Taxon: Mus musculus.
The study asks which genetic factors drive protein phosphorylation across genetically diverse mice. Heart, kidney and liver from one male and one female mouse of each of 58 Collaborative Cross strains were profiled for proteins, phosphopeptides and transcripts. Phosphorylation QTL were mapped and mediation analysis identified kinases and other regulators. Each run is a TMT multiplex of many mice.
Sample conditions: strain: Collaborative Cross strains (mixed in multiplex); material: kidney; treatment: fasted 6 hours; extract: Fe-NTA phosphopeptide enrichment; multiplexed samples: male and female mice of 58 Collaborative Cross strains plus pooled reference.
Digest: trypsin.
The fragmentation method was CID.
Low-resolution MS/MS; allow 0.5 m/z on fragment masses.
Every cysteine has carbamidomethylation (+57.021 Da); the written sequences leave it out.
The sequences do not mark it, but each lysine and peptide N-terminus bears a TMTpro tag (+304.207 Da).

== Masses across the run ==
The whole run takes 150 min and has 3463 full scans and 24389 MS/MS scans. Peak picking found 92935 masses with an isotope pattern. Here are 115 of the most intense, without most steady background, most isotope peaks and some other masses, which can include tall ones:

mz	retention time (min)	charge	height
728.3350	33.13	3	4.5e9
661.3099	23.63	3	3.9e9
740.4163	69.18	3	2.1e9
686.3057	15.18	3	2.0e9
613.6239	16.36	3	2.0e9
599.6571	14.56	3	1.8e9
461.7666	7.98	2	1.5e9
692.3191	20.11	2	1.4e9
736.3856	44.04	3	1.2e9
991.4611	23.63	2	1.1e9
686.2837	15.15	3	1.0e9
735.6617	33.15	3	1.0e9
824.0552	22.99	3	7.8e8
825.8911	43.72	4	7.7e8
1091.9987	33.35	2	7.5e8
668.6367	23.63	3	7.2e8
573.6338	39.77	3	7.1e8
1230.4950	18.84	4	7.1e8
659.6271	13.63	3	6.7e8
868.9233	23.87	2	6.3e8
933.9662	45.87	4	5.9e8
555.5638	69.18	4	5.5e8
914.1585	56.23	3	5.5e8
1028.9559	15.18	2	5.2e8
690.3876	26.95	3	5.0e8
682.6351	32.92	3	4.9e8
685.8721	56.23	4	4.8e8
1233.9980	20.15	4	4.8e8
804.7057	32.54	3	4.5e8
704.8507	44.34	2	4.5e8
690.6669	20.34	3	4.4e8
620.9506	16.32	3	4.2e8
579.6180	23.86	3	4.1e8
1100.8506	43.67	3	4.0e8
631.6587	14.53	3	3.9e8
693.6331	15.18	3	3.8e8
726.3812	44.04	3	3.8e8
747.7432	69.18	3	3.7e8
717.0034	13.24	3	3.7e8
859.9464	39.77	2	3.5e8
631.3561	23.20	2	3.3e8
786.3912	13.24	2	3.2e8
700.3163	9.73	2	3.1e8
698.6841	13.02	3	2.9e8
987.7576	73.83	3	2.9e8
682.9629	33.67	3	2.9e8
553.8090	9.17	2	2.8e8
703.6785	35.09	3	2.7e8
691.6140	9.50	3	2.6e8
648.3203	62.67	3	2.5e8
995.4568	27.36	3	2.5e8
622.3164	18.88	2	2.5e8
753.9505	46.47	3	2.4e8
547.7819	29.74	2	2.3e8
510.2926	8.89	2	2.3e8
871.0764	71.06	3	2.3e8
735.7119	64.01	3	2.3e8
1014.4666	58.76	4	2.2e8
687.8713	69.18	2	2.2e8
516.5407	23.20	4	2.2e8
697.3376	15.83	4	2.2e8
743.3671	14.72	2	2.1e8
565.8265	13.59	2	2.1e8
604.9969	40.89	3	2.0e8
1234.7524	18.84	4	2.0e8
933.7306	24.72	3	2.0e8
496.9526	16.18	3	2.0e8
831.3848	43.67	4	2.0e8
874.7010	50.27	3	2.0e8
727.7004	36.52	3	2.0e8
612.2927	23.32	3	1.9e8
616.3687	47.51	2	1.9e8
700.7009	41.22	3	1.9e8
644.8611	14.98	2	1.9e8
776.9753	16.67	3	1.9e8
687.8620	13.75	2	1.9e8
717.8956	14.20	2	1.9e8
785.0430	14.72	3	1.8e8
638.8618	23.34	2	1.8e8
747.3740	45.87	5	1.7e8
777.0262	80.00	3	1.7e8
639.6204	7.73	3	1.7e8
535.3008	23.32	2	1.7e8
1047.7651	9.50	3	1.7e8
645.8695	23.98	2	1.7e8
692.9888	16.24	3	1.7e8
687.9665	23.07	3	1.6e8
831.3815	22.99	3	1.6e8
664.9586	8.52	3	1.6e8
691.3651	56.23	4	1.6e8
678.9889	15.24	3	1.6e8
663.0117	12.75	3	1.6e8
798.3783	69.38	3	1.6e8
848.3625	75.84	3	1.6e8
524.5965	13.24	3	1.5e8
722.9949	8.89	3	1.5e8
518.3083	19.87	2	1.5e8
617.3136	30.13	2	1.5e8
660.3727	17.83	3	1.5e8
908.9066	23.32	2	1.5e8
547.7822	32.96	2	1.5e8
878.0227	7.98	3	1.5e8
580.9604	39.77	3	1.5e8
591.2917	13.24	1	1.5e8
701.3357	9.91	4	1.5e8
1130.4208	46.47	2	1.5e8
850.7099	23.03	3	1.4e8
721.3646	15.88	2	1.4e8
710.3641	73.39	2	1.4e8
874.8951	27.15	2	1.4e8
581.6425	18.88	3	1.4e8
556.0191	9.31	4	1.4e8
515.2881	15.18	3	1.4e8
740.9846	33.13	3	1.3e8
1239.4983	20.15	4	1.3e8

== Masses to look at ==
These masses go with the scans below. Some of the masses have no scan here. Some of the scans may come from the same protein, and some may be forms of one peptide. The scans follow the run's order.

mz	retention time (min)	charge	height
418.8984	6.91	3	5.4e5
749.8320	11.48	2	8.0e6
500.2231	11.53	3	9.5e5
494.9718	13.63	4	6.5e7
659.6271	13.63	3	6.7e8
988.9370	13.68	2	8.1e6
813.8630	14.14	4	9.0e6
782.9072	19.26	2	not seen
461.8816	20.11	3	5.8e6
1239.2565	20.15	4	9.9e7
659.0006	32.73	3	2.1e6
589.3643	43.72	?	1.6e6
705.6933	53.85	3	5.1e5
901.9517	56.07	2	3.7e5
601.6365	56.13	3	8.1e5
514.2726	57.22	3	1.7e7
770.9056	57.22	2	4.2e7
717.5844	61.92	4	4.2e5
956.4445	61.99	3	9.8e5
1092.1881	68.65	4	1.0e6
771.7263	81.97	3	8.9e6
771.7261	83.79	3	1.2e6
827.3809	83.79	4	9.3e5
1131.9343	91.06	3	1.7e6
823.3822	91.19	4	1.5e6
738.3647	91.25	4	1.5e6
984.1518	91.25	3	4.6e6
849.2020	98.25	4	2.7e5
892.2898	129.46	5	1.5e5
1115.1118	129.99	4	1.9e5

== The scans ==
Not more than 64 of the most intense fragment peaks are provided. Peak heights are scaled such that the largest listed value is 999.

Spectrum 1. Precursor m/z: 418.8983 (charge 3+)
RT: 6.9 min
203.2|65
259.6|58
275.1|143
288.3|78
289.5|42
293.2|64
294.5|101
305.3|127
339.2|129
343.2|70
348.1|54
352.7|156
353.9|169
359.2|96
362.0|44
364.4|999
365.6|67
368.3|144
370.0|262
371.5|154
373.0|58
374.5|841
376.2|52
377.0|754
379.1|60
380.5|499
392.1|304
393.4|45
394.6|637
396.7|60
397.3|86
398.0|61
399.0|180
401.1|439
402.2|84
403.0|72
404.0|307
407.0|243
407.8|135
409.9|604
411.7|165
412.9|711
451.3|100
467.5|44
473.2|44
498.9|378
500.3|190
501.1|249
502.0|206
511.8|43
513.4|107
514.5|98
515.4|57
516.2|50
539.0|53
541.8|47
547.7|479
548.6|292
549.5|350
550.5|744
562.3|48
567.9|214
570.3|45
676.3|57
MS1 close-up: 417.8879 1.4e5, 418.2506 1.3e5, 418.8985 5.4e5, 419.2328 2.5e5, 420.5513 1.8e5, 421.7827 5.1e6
Proposed sequence: no peptide assigned

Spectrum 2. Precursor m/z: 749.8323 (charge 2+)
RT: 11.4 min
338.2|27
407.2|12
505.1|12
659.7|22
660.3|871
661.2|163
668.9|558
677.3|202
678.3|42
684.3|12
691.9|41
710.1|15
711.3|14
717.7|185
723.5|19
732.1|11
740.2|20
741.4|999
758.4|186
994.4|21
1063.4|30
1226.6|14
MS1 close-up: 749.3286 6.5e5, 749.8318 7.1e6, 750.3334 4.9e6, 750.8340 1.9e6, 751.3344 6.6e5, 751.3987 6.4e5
Proposed sequence: SM[Oxidation]SDPGVS[Phospho]YR [99%]
From: Pyruvate dehydrogenase E1 component subunit alpha, somatic form, mitochondrial (Pdha1, P35486)
Annotation: y2 338.2; y3 505.1; y6 758.4; b7 994.4; y3-H3PO4 407.2; y6-H3PO4 660.3; y6-H2O 740.2; b8-H3PO4 1063.4; b9-H3PO4 1226.6

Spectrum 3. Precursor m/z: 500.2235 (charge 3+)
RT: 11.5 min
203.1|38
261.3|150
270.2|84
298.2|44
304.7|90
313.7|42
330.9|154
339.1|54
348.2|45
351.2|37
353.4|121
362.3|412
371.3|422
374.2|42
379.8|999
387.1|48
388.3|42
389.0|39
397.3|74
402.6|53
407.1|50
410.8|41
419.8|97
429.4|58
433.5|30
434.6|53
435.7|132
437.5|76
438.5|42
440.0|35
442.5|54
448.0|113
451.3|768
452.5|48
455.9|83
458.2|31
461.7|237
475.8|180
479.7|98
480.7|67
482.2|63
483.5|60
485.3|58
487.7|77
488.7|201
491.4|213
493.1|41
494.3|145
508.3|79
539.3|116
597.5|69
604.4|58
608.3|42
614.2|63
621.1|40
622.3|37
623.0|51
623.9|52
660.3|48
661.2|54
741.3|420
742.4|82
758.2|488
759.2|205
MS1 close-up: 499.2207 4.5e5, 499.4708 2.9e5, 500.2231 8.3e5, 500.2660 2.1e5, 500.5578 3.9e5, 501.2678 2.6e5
Proposed sequence: SM[Oxidation]SDPGVS[Phospho]YR [95%]
From: Pyruvate dehydrogenase E1 component subunit alpha, somatic form, mitochondrial (Pdha1, P35486)
Annotation: y5 661.2; y6 758.2; y6^2 379.8; b2 539.3; b2^2 270.2; b4 741.3; b5^2 419.8; b6^2 448.0; y3-H3PO4 407.1; y6-H3PO4 660.3; b3-H2O 608.3; b7-H2O^2 488.7; y6-H3PO4^2 or y5^2 330.9; precursor-H2O^3 494.3; b4 iso1 742.4; y6 iso1 759.2

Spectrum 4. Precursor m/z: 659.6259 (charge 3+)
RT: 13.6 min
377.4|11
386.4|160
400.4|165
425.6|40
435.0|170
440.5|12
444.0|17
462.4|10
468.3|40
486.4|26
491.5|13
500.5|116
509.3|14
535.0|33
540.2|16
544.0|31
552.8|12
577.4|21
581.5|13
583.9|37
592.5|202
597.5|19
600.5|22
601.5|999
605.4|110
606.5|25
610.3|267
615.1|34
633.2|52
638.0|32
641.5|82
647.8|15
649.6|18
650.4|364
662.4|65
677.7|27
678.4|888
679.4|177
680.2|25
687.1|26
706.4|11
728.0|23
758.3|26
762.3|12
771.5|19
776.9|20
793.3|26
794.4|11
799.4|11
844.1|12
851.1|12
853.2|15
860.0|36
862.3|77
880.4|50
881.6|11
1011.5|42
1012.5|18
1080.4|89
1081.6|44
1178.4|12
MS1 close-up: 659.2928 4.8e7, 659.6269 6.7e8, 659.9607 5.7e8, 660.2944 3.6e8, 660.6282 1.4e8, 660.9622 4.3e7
Proposed sequence: YHGHS[Phospho]MSDPGVSYR [95%]; alternatively YHGHSMS[Phospho]DPGVSYR [5%]
The fragments leave the site open.
From: Pyruvate dehydrogenase E1 component subunit alpha, somatic form, mitochondrial (Pdha1, P35486)
Annotation (first sequence): y6 678.4; y7 793.3; y8 880.4; y9 1011.5; y12^2 687.1; b1 468.3; b2 605.4; b3 662.4; b4^2 400.4; b7^2 592.5; b8^2 650.4; b11^2 776.9; y12-H3PO4^2 638.0; b5-H3PO4^2 435.0; b6-H3PO4^2 500.5; b7-H3PO4^2 544.0; b7-H2O^2 583.9; b8-H3PO4^2 601.5; b8-H2O^2 641.5; b11-H3PO4^2 728.0; a2 577.4; b2 iso1 606.5; y6 iso1 679.4; y7 iso1 794.4; y8 iso1 881.6; y9 iso1 1012.5

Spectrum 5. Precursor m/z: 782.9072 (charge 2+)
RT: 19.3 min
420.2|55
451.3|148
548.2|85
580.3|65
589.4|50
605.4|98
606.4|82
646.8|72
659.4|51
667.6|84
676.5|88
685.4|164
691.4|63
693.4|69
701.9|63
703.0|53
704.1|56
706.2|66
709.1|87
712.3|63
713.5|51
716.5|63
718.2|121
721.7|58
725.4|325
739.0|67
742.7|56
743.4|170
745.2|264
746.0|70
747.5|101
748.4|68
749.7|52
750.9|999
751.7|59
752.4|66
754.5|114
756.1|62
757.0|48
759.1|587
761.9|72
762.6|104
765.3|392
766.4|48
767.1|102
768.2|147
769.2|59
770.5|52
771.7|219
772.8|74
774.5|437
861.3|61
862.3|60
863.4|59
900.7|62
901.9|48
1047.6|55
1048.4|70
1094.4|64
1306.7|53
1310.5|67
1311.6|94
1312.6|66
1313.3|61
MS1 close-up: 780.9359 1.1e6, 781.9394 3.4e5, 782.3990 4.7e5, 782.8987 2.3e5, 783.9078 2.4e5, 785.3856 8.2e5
Proposed sequence: no peptide assigned

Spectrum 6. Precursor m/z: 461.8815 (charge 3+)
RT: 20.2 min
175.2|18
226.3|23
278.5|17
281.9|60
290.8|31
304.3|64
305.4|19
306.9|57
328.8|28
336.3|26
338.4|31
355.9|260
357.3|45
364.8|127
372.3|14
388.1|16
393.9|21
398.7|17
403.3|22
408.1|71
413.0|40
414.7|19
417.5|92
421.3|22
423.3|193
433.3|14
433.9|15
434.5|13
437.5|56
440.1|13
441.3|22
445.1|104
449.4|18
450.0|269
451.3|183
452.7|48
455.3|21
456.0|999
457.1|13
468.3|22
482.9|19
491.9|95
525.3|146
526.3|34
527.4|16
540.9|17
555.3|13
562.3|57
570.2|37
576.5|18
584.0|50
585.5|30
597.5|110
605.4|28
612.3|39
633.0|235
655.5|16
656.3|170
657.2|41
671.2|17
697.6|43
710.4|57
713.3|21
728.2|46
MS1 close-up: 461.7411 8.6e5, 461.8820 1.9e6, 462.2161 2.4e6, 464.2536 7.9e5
Proposed sequence: YGMGTS[Phospho]VER [80%]; alternatively YGMGT[Phospho]SVER [15%]
The fragments leave the site open.
From: Pyruvate dehydrogenase E1 component subunit alpha, somatic form, mitochondrial (Pdha1, P35486)
Annotation (first sequence): y3 403.3; y4 570.2; y5^2 336.3; y6 728.2; y6^2 364.8; b1 468.3; b2 525.3; b3 656.3; b4 713.3; y6-H2O^2 355.9; b7-H3PO4^2 491.9; precursor-H2O^3 456.0; b2 iso1 526.3; b3 iso1 657.2

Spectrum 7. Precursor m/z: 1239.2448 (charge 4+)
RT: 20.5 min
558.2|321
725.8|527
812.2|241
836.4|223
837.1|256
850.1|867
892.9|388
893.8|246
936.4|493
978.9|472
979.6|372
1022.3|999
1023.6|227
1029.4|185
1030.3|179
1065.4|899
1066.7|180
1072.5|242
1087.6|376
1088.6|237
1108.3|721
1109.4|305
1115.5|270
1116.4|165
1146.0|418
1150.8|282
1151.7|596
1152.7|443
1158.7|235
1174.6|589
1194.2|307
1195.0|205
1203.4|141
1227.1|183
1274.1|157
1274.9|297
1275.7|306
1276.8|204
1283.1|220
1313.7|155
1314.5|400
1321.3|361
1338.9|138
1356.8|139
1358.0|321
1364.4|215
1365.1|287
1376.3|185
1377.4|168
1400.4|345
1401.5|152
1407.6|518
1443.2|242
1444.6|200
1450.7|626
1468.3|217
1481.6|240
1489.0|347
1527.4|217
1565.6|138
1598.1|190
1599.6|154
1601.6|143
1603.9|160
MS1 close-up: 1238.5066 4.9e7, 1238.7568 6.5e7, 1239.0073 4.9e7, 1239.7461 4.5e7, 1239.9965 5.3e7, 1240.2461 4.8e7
Proposed sequence: no confident match

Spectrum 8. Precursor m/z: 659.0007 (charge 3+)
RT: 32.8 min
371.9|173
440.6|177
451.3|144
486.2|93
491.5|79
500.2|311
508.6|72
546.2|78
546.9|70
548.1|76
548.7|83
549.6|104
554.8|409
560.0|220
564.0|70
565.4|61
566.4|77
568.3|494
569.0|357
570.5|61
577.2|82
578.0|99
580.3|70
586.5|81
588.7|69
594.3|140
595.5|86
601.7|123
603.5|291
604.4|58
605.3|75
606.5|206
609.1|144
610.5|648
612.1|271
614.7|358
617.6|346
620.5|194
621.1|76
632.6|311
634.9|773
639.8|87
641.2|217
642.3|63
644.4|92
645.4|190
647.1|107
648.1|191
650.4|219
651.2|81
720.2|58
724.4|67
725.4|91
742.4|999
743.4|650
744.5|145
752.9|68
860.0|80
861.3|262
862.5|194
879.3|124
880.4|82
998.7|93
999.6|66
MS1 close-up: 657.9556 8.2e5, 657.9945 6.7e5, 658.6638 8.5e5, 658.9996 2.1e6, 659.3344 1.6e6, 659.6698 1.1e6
Proposed sequence: S[Phospho]LFINHHPPGQTSR [99%]
From: Cyclin-Y (Ccny, Q8BGU5)
Annotation: y5 548.1; y6 645.4; y7 742.4; y7^2 371.9; y8 879.3; y8^2 440.6; b6^2 548.7; b7^2 617.6; y7-H2O 724.4; b6-H3PO4 998.7; b7-H3PO4^2 or b13-H3PO4^3 568.3; y8 iso1 880.4; b6-H3PO4 iso1 999.6

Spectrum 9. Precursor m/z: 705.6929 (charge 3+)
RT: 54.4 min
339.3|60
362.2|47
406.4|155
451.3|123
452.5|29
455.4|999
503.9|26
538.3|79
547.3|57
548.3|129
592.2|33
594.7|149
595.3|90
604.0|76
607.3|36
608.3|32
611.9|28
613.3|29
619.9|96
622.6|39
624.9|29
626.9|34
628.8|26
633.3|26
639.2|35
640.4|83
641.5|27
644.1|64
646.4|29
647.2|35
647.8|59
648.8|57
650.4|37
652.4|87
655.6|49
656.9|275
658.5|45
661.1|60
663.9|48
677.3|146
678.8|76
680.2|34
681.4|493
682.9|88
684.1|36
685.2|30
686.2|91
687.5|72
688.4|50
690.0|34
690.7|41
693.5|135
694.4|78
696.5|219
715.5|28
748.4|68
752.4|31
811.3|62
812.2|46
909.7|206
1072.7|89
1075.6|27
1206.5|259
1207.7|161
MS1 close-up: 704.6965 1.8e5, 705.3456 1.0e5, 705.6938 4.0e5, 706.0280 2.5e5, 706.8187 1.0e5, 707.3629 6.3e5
Proposed sequence: LSCPEDSLPPS[Phospho]PK [99%]
From: Transforming, acidic coiled-coil containing protein 2 (Tacc2, E9Q8T1)
Annotation: y1 451.3; y2 548.3; y3 715.5; y5 909.7; y5^2 455.4; y9^2 677.3; b8 1206.5; b9^2 652.4; b8-H2O^2 594.7; b8 iso1 1207.7

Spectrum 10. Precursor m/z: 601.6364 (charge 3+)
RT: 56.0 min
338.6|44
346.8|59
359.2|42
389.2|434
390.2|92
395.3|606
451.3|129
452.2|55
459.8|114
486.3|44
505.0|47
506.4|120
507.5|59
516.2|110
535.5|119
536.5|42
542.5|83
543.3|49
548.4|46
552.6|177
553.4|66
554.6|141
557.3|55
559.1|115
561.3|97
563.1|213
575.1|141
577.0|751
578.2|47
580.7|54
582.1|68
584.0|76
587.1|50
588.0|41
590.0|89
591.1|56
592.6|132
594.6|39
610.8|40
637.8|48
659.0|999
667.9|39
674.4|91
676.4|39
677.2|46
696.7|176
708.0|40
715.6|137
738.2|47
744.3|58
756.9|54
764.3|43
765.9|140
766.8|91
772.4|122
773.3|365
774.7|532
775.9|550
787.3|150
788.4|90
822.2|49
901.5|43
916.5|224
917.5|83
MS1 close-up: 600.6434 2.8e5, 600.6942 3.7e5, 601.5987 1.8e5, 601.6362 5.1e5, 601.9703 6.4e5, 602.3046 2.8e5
Proposed sequence: GS[Phospho]RSDELLGDLTR [90%]; alternatively T[Phospho]QASEGEAGHK [5%]
Another sequence also explains some of the peaks.
From: Pleckstrin homology-like domain family B member 2 (Phldb2, Q8K1N2)
Annotation (first sequence): y3 389.2; y5 561.3; y7 787.3; y8 916.5; y11^2 637.8; b4 772.4; b10^2 708.0; b11^2 764.3; b5-H3PO4^2 395.3; b6-H3PO4^2 459.8; b10-H3PO4^2 659.0; b11-H3PO4^2 715.6; b12-H3PO4^2 765.9; y9^2 or b7-H3PO4^2 516.2; y6 or b4-H3PO4 674.4; y3 iso1 390.2; y7 iso1 788.4; y8 iso1 917.5

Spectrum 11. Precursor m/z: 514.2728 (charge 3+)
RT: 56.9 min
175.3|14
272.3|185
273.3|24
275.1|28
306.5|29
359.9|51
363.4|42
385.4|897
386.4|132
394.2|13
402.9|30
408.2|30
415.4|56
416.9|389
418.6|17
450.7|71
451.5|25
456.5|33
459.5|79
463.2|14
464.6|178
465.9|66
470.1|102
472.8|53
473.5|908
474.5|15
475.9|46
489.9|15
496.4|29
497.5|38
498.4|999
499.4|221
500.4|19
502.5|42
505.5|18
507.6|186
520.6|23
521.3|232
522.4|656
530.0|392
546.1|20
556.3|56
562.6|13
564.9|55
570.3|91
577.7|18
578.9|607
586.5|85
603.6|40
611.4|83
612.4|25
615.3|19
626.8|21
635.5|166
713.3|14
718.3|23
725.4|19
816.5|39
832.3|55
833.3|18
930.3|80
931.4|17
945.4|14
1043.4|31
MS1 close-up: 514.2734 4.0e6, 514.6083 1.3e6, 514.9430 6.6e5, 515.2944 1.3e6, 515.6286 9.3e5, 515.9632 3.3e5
Proposed sequence: SAS[Phospho]ADNLILPR [90%]; alternatively S[Phospho]ASADNLILPR [10%]
The fragments leave the site open.
From: Cyclin-Y (Ccny, Q8BGU5)
Annotation (first sequence): y2 272.3; y3 385.4; y4 498.4; y5 611.4; y5^2 306.5; y6^2 363.4; y8^2 456.5; b5 816.5; b6 930.3; b6^2 465.9; b7 1043.4; b7^2 522.4; b8^2 578.9; b9^2 635.5; b5-H3PO4 718.3; b5-H3PO4^2 359.9; b6-H3PO4 832.3; b6-H3PO4^2 416.9; b7-H3PO4^2 473.5; b8-H3PO4^2 530.0; b9-H3PO4^2 586.5; b8-H2O^2 or b8-NH3^2 570.3; y3 iso1 386.4; y4 iso1 499.4; b6-H3PO4 iso1 833.3; b6 iso1 931.4

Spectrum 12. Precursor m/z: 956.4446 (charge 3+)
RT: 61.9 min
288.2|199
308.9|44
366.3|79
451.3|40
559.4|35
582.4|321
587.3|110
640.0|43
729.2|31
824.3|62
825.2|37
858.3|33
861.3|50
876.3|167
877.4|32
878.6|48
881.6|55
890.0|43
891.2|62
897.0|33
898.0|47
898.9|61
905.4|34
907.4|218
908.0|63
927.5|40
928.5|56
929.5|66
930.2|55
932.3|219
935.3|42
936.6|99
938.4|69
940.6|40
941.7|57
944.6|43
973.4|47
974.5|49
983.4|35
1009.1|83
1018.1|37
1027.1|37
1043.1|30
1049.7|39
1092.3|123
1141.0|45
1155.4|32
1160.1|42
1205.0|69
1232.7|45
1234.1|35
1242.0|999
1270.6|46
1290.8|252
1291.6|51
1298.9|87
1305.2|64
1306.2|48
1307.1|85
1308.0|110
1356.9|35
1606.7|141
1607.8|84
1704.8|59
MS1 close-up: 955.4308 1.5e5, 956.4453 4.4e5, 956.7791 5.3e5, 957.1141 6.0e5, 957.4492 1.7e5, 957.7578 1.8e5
Proposed sequence: GPQPS[Phospho]APQLLSEDGMEDDRGDLR [99%]
From: Reduced folate transporter (Slc19a1, P41438)
Annotation: y2 288.2; y5^2 308.9; y6^2 366.3; y10^2 582.4; y11^2 640.0; y17^2 973.4; y18^2 1009.1; y20^2 1141.0; b3 587.3; b13 1704.8; b14^2 881.6; b21^2 1290.8; b6-NH3 905.4; b8-H3PO4 1049.7; b13-H3PO4 1606.7; b15-H3PO4^2 898.0; b21-H3PO4^2 1242.0; a3 559.4; y20-H3PO4^2 or y19^2 1092.3

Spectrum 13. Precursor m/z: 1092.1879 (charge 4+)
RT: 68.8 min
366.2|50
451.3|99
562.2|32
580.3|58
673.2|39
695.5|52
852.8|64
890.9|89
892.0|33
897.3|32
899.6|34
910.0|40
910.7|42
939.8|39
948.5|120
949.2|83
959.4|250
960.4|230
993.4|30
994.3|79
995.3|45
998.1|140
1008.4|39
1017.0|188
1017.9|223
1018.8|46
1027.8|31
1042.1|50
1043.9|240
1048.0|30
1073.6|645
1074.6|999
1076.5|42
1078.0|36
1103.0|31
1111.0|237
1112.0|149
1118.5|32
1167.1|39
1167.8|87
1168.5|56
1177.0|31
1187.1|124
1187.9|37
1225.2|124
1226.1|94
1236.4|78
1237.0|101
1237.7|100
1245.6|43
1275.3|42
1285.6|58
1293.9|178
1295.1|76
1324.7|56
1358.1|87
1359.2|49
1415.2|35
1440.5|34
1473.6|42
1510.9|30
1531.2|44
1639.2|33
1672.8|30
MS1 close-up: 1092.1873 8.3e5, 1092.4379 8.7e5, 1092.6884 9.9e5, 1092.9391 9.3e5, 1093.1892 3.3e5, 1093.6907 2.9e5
Proposed sequence: FSEMM[Oxidation]DHM[Oxidation]GGDEDVDLPEVDGADDDS[Phospho]QDSDDEK [55%]; alternatively FSEM[Oxidation]M[Oxidation]DHMGGDEDVDLPEVDGADDDSQDS[Phospho]DDEK [10%]; alternatively FSEMM[Oxidation]DHM[Oxidation]GGDEDVDLPEVDGADDDSQDS[Phospho]DDEK [10%]; alternatively FSEM[Oxidation]MDHM[Oxidation]GGDEDVDLPEVDGADDDSQDS[Phospho]DDEK [10%]
The fragments leave the site open.
From: Prostaglandin E synthase 3 (Ptges3, Q9R0Q7)
Annotation (first sequence): y1 451.3; y2 580.3; y3 695.5; y5 897.3; y13^2 890.9; y14^2 948.5; y15^2 998.1; y17^2 1111.0; y18^2 1167.8; y19^2 1225.2; b13^2 910.0; b14^2 959.4; b15^2 1017.0; b16^2 1073.6; b20^2 1293.9; b23^2 1415.2; y9-H3PO4 1324.7; y14-H3PO4^2 899.6; y18-H3PO4^2 1118.5; y24-H2O^2 1473.6

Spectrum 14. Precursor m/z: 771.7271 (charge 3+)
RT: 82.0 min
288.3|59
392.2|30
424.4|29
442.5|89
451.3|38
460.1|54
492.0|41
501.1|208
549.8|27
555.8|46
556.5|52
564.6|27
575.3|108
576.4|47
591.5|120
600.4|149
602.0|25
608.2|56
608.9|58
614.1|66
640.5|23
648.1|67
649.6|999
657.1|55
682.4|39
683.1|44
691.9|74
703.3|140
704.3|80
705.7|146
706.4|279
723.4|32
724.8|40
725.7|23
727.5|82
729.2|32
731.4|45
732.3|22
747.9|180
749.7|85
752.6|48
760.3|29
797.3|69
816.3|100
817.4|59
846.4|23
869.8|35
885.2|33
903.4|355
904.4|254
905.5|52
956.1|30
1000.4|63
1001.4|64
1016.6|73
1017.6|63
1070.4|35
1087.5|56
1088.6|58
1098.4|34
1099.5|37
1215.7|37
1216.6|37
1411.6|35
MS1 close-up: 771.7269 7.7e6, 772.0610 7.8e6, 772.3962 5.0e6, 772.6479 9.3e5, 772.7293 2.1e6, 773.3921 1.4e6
Proposed sequence: SPLETS[Phospho]VQAISLQDGDLR [45%]; alternatively SPLET[Phospho]SVQAISLQDGDLR [40%]; alternatively S[Phospho]PLETSVQAISLQDGDLR [15%]
The fragments leave the site open.
From: Reduced folate transporter (Slc19a1, P41438)
Annotation (first sequence): y4 460.1; y5 575.3; y6 703.3; y7 816.3; y8 903.4; y9 1016.6; y10 1087.5; y11 1215.7; y11^2 608.2; b1 392.2; b4 731.4; b7 1098.4; b9^2 649.6; b10^2 705.7; b11^2 749.7; b7-H3PO4 1000.4; b9-H3PO4^2 600.4; y5 iso1 576.4; y6 iso1 704.3; y7 iso1 817.4; y8 iso1 904.4

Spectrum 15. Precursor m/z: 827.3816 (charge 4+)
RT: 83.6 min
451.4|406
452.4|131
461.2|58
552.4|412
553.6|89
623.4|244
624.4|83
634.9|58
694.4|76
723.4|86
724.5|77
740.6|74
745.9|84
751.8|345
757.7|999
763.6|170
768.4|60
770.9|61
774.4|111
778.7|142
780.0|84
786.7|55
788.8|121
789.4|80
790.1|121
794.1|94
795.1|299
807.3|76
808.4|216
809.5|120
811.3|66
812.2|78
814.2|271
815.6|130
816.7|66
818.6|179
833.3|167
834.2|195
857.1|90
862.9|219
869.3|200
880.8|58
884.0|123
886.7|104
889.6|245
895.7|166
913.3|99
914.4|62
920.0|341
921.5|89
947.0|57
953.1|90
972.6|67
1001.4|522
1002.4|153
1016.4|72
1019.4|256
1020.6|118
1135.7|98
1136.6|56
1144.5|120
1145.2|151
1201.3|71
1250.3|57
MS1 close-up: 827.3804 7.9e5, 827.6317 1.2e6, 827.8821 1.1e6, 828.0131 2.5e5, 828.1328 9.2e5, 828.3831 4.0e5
Proposed sequence: M[Oxidation]SDS[Phospho]PTPCSGSSFEDTEALVNAATK [70%]; alternatively M[Oxidation]S[Phospho]DSPTPCSGSSFEDTEALVNAATK [15%]; alternatively M[Oxidation]SDSPT[Phospho]PCSGSSFEDTEALVNAATK [5%]
The fragments leave the site open.
From: Transforming, acidic coiled-coil containing protein 2 (Tacc2, E9Q8T1)
Annotation (first sequence): y1 451.4; y2 552.4; y3 623.4; y4 694.4; y5 808.4; y7 1020.6; y13^2 857.1; y16^2 972.6; b6 1019.4; b4-H3PO4 723.4; b6-H3PO4 921.5; b6-H2O 1001.4; b12-H2O^2 788.8; b20-H3PO4^2 1201.3; y1 iso1 452.4; y2 iso1 553.6; y3 iso1 624.4; y5 iso1 809.5; b6-H2O iso1 1002.4

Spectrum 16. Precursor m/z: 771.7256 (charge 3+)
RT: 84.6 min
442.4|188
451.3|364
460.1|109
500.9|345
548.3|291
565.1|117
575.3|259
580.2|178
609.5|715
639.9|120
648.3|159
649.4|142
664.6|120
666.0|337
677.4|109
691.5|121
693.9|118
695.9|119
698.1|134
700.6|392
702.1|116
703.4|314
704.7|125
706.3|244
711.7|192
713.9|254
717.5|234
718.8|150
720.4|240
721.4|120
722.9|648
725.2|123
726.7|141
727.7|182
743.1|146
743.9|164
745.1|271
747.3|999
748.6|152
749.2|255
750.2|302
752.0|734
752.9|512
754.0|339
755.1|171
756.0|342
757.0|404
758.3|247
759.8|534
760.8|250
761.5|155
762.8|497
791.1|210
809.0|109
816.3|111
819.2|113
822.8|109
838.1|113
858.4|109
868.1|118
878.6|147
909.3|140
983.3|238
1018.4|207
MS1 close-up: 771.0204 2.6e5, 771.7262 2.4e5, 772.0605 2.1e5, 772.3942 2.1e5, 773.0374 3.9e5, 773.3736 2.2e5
Proposed sequence: SPLETSVQAIS[Phospho]LQDGDLR [60%]; alternatively S[Phospho]PLETSVQAISLQDGDLR [15%]; alternatively SPLETS[Phospho]VQAISLQDGDLR [5%]
The fragments leave the site open.
From: Reduced folate transporter (Slc19a1, P41438)
Annotation (first sequence): y4 460.1; y5 575.3; y6 703.4; y7 816.3; y8 983.3; y11^2 648.3; y12^2 698.1; b9^2 609.5; b10^2 666.0; b11-H3PO4^2 700.6; b12-H3PO4^2 757.0; b14-H3PO4^2 878.6

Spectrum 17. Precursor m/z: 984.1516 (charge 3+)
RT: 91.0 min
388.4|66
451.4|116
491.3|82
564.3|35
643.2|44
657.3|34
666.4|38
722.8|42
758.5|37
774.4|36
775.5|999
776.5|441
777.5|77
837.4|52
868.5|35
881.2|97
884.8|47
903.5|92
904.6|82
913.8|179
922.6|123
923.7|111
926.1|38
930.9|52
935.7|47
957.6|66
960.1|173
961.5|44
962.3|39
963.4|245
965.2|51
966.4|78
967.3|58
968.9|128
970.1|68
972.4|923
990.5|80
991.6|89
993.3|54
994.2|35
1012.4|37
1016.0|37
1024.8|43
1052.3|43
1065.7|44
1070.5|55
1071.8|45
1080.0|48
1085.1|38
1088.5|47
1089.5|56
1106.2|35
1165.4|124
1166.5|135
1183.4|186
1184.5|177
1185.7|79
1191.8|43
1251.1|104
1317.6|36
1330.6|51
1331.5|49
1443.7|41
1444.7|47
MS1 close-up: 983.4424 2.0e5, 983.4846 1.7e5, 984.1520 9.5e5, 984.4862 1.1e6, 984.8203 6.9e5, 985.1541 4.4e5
Proposed sequence: Y[Phospho]SSCSTIFLDDSTVSQPNLK [60%]; alternatively YS[Phospho]SCSTIFLDDSTVSQPNLK [15%]; alternatively YSS[Phospho]CSTIFLDDSTVSQPNLK [15%]; alternatively YSSCS[Phospho]TIFLDDSTVSQPNLK [10%]
The fragments leave the site open.
From: Cyclin-Y (Ccny, Q8BGU5)
Annotation (first sequence): y1 451.4; y2 564.3; y4 775.5; y5 903.5; y6 990.5; y7 1089.5; y15^2 991.6; b6 1070.5; b7 1183.4; b8 1330.6; b9 1443.7; b11^2 837.4; b12^2 881.2; b16^2 1088.5; b19^2 1251.1; y4-NH3 758.5; b6-H2O 1052.3; b7-H2O 1165.4; b13-H2O^2 922.6; y4 iso1 776.5; b8 iso1 1331.5

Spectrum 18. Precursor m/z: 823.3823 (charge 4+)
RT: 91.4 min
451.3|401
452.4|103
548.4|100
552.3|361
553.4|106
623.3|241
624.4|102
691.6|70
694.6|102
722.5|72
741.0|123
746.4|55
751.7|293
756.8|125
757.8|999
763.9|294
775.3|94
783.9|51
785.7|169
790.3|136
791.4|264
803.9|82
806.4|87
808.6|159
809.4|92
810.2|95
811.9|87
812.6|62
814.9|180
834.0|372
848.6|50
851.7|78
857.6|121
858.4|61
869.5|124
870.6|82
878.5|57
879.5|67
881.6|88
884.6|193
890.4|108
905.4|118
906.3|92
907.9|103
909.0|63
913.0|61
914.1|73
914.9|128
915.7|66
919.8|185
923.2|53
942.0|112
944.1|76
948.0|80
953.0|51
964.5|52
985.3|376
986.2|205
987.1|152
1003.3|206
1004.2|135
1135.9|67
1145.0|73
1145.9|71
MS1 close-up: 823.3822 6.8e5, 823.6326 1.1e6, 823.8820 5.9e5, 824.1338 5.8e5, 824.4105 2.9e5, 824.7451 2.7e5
Proposed sequence: MSDS[Phospho]PTPCSGSSFEDTEALVNAATK [60%]; alternatively MS[Phospho]DSPTPCSGSSFEDTEALVNAATK [10%]; alternatively MSDSPT[Phospho]PCSGSSFEDTEALVNAATK [10%]
The fragments leave the site open.
From: Transforming, acidic coiled-coil containing protein 2 (Tacc2, E9Q8T1), if the peptide is right
Annotation (first sequence): y1 451.3; y2 552.3; y3 623.3; y4 694.6; y5 808.6; y12^2 783.9; y15^2 944.1; b6 1003.3; b12^2 790.3; b15^2 985.3; b6-H3PO4 905.4; b12-H3PO4^2 741.0; y1 iso1 452.4; y2 iso1 553.4; y3 iso1 624.4; y5 iso1 809.4; b6 iso1 1004.2

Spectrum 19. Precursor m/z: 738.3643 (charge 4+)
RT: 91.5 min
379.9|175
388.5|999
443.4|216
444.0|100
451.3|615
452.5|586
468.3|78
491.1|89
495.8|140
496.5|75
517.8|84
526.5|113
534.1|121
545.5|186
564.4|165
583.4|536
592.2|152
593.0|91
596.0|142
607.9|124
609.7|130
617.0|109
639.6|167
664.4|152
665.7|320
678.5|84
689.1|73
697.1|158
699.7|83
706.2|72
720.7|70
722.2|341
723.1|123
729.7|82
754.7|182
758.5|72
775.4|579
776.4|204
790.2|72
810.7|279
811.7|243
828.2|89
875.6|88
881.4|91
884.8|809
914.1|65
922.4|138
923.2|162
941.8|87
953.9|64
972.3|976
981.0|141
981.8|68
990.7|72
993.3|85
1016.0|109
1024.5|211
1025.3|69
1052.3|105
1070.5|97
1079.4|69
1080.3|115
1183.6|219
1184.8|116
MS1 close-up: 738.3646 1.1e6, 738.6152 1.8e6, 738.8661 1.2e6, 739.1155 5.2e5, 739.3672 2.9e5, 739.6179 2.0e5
Proposed sequence: Y[Phospho]SSCSTIFLDDSTVSQPNLK [60%]; alternatively YSSCS[Phospho]TIFLDDSTVSQPNLK [15%]; alternatively YS[Phospho]SCSTIFLDDSTVSQPNLK [10%]; alternatively YSS[Phospho]CSTIFLDDSTVSQPNLK [10%]
The fragments leave the site open.
From: Cyclin-Y (Ccny, Q8BGU5)
Annotation (first sequence): y1 451.3; y2 564.4; y3 678.5; y4 775.4; y4^2 388.5; y5^2 452.5; y6 990.7; y6^2 495.8; y7^2 545.5; y8^2 596.0; y9^2 639.6; y10^2 697.1; y11^2 754.7; y13^2 884.8; b3 722.2; b6 1070.5; b7 1183.6; b8^2 665.7; b14^2 981.0; b15^2 1024.5; y4-NH3 758.5; b6-H2O 1052.3; b13-H2O^2 922.4; b16-H2O^2 1079.4; b3 iso1 723.1; y4 iso1 776.4; b7 iso1 1184.8

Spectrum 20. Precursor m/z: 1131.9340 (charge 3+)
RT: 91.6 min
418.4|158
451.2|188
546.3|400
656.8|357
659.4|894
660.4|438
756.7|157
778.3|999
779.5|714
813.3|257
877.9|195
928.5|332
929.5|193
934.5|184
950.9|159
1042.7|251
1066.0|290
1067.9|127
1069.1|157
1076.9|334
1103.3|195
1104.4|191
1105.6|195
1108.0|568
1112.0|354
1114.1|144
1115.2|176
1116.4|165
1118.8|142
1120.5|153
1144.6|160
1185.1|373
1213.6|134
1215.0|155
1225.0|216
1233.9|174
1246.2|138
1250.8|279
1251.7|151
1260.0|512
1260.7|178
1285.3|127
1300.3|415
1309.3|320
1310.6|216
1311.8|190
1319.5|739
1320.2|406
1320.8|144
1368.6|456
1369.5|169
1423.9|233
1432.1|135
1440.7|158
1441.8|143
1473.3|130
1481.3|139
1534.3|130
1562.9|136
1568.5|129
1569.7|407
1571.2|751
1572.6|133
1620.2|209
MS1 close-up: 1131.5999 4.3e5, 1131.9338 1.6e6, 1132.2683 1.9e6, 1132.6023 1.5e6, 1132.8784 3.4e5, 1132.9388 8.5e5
Proposed sequence: LQIPGDTDSS[Phospho]EIELAETKPTEK [50%]; alternatively LQIPGDTDS[Phospho]SEIELAETKPTEK [45%]
The fragments leave the site open.
From: Solute carrier organic anion transporter family member 1A6 (Slco1a6, Q99J94)
Annotation (first sequence): y1 451.2; y4 778.3; y6^2 656.8; y7 1440.7; y11^2 934.5; y16^2 1233.9; y18^2 1319.5; y19^2 1368.6; b1 418.4; b2 546.3; b3 659.4; b6 928.5; b8 1144.6; y18-H2O^2 1310.6; b9-H2O 1213.6; b18-H3PO4^2 1260.0; b3 iso1 660.4; b6 iso1 929.5; y7 iso1 1441.8

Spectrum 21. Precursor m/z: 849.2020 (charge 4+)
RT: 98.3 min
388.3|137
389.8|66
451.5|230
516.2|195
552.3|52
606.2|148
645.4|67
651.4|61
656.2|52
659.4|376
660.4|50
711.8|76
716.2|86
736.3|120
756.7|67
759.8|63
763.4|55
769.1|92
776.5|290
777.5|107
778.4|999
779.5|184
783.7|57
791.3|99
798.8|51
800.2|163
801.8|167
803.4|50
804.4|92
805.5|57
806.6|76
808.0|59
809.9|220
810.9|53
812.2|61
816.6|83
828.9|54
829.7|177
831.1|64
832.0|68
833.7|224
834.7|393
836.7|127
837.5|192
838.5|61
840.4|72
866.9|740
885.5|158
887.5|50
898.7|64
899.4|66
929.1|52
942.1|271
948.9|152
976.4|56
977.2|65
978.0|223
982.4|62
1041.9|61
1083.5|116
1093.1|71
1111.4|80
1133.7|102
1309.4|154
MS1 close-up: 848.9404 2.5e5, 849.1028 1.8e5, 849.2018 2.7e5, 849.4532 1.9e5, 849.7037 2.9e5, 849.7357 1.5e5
Proposed sequence: LQIPGDTDSS[Phospho]EIELAETKPTEK [40%]; alternatively LQIPGDTDS[Phospho]SEIELAETKPTEK [30%]; alternatively LQIPGDT[Phospho]DSSEIELAETKPTEK [15%]
The fragments leave the site open.
From: Solute carrier organic anion transporter family member 1A6 (Slco1a6, Q99J94)
Annotation (first sequence): y1 451.5; y4 778.4; y4^2 389.8; y5^2 606.2; b3 659.4; b13^2 885.5; b14^2 942.1; b16^2 1041.9; b13-H3PO4^2 836.7; b17-H2O^2 1083.5; b3 iso1 660.4; y4 iso1 779.5

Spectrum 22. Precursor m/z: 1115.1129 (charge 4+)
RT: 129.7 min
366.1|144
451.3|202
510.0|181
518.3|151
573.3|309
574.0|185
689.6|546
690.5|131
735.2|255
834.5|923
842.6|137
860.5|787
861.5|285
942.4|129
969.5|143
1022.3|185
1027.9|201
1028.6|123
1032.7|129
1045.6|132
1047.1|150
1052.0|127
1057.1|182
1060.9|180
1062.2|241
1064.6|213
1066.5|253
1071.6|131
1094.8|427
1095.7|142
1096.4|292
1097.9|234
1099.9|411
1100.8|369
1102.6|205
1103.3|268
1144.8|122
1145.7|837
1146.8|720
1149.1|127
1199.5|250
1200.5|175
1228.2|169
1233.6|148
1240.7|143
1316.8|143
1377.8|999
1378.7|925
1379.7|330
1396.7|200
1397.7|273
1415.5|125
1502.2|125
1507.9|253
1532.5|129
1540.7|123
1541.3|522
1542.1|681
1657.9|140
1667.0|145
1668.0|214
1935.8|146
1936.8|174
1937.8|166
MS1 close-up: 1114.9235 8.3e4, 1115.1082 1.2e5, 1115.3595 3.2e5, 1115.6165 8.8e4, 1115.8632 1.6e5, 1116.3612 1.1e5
Proposed sequence: ASPATQPPPLLPPST[Phospho]PGPDATVVGSAPTPLLPPSATAAVK [30%]; alternatively ASPATQPPPLLPPS[Phospho]TPGPDATVVGSAPTPLLPPSATAAVK [15%]; alternatively ASPATQPPPLLPPSTPGPDATVVGS[Phospho]APTPLLPPSATAAVK [5%]; alternatively ASPATQPPPLLPPSTPGPDAT[Phospho]VVGSAPTPLLPPSATAAVK [5%]
The fragments leave the site open.
From: KH domain-containing, RNA-binding, signal transduction-associated protein 1 (Khdrbs1, Q60749), if the peptide is right
Annotation (first sequence): y1 451.3; y9 1145.7; y9^2 573.3; y12^2 735.2; y14 1667.0; y14^2 834.5; y29^2 1540.7; b6 860.5; b11 1377.8; b11^2 689.6; b26^2 1396.7; y10-H2O 1240.7; b6-H2O 842.6; b6 iso1 861.5; y9 iso1 1146.8; b11 iso1 1378.7

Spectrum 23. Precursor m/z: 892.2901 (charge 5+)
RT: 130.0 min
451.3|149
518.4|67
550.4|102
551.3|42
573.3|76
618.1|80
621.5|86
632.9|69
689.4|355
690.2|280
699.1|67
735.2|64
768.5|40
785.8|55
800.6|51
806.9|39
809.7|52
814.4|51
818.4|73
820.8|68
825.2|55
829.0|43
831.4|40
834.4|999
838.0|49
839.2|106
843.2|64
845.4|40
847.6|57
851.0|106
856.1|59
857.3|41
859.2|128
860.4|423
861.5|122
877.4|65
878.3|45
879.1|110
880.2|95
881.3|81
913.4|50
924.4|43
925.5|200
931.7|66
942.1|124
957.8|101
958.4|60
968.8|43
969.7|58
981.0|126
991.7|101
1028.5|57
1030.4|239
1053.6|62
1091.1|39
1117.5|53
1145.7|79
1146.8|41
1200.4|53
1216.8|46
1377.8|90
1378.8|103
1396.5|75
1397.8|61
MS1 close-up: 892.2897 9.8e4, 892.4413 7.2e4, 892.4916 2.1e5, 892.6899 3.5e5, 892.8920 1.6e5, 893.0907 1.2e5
Proposed sequence: ASPATQPPPLLPPST[Phospho]PGPDATVVGSAPTPLLPPSATAAVK [35%]; alternatively ASPATQPPPLLPPS[Phospho]TPGPDATVVGSAPTPLLPPSATAAVK [20%]; alternatively ASPATQPPPLLPPSTPGPDAT[Phospho]VVGSAPTPLLPPSATAAVK [10%]; alternatively ASPATQPPPLLPPSTPGPDATVVGS[Phospho]APTPLLPPSATAAVK [10%]
The fragments leave the site open.
From: KH domain-containing, RNA-binding, signal transduction-associated protein 1 (Khdrbs1, Q60749), if the peptide is right
Annotation (first sequence): y1 451.3; y2 550.4; y3 621.5; y9 1145.7; y9^2 573.3; y14^2 834.4; y20^2 1091.1; b6 860.4; b11 1377.8; b11^2 689.4; y6-NH3 847.6; y2 iso1 551.3; b6 iso1 861.5; y9 iso1 1146.8

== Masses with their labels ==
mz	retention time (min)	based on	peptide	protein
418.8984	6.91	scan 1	unknown	-
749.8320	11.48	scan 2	SM[Oxidation]SDPGVS[Phospho]YR	Pdha1
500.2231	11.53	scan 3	SM[Oxidation]SDPGVS[Phospho]YR	Pdha1
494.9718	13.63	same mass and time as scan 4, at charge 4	YHGHS[Phospho]MSDPGVSYR (site uncertain)	Pdha1
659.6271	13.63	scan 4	YHGHS[Phospho]MSDPGVSYR (site uncertain)	Pdha1
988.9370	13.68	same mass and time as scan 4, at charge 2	YHGHS[Phospho]MSDPGVSYR (site uncertain)	Pdha1
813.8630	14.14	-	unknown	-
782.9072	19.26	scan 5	unknown	-
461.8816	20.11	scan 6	YGMGTS[Phospho]VER (site uncertain)	Pdha1
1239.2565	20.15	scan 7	unknown	-
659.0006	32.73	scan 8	S[Phospho]LFINHHPPGQTSR	Ccny
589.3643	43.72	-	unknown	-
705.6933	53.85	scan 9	LSCPEDSLPPS[Phospho]PK	Tacc2
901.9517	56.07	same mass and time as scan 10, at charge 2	GS[Phospho]RSDELLGDLTR	Phldb2
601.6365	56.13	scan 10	GS[Phospho]RSDELLGDLTR	Phldb2
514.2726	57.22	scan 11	SAS[Phospho]ADNLILPR (site uncertain)	Ccny
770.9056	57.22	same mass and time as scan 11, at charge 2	SAS[Phospho]ADNLILPR (site uncertain)	Ccny
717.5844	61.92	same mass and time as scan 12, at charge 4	GPQPS[Phospho]APQLLSEDGMEDDRGDLR	Slc19a1
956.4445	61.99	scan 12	GPQPS[Phospho]APQLLSEDGMEDDRGDLR	Slc19a1
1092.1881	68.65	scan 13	FSEMM[Oxidation]DHM[Oxidation]GGDEDVDLPEVDGADDDS[Phospho]QDSDDEK (site uncertain)	Ptges3
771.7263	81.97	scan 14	SPLETS[Phospho]VQAISLQDGDLR (site uncertain)	Slc19a1
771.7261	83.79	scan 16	SPLETSVQAIS[Phospho]LQDGDLR (site uncertain)	Slc19a1
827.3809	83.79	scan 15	M[Oxidation]SDS[Phospho]PTPCSGSSFEDTEALVNAATK (site uncertain)	Tacc2
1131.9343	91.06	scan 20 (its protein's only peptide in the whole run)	LQIPGDTDSS[Phospho]EIELAETKPTEK (site uncertain)	Slco1a6 (rests on one peptide)
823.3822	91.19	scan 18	MSDS[Phospho]PTPCSGSSFEDTEALVNAATK (uncertain)	Tacc2, if the peptide is right
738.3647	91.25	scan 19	Y[Phospho]SSCSTIFLDDSTVSQPNLK (site uncertain)	Ccny
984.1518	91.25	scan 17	Y[Phospho]SSCSTIFLDDSTVSQPNLK (site uncertain)	Ccny
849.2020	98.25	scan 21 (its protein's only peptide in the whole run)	LQIPGDTDSS[Phospho]EIELAETKPTEK (site uncertain)	Slco1a6 (rests on one peptide)
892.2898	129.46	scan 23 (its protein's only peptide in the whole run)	ASPATQPPPLLPPST[Phospho]PGPDATVVGSAPTPLLPPSATAAVK (only a guess)	Khdrbs1, if the peptide is right (rests on one peptide)
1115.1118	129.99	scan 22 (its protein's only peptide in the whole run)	ASPATQPPPLLPPST[Phospho]PGPDATVVGSAPTPLLPPSATAAVK (only a guess)	Khdrbs1, if the peptide is right (rests on one peptide)

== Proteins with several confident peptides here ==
- Scans 2, 3, 4 and 6: 3 peptides of Pyruvate dehydrogenase E1 component subunit alpha, somatic form, mitochondrial (Pdha1, P35486). These scans cover residues 227-235 and 289-302 of its 390 residues.
- Scans 8, 11, 17 and 19: 3 peptides of Cyclin-Y (Ccny, Q8BGU5). These scans cover residues 83-96, 98-117 and 324-334 of its 341 residues.
- Scans 9 and 15: 2 peptides of Transforming, acidic coiled-coil containing protein 2 (Tacc2, E9Q8T1). These scans cover residues 775-787 and 2497-2521 of its 2879 residues. Scan 18 may belong here too.
- Scans 12, 14 and 16: 2 peptides of Reduced folate transporter (Slc19a1, P41438). These scans cover residues 467-507 of its 512 residues.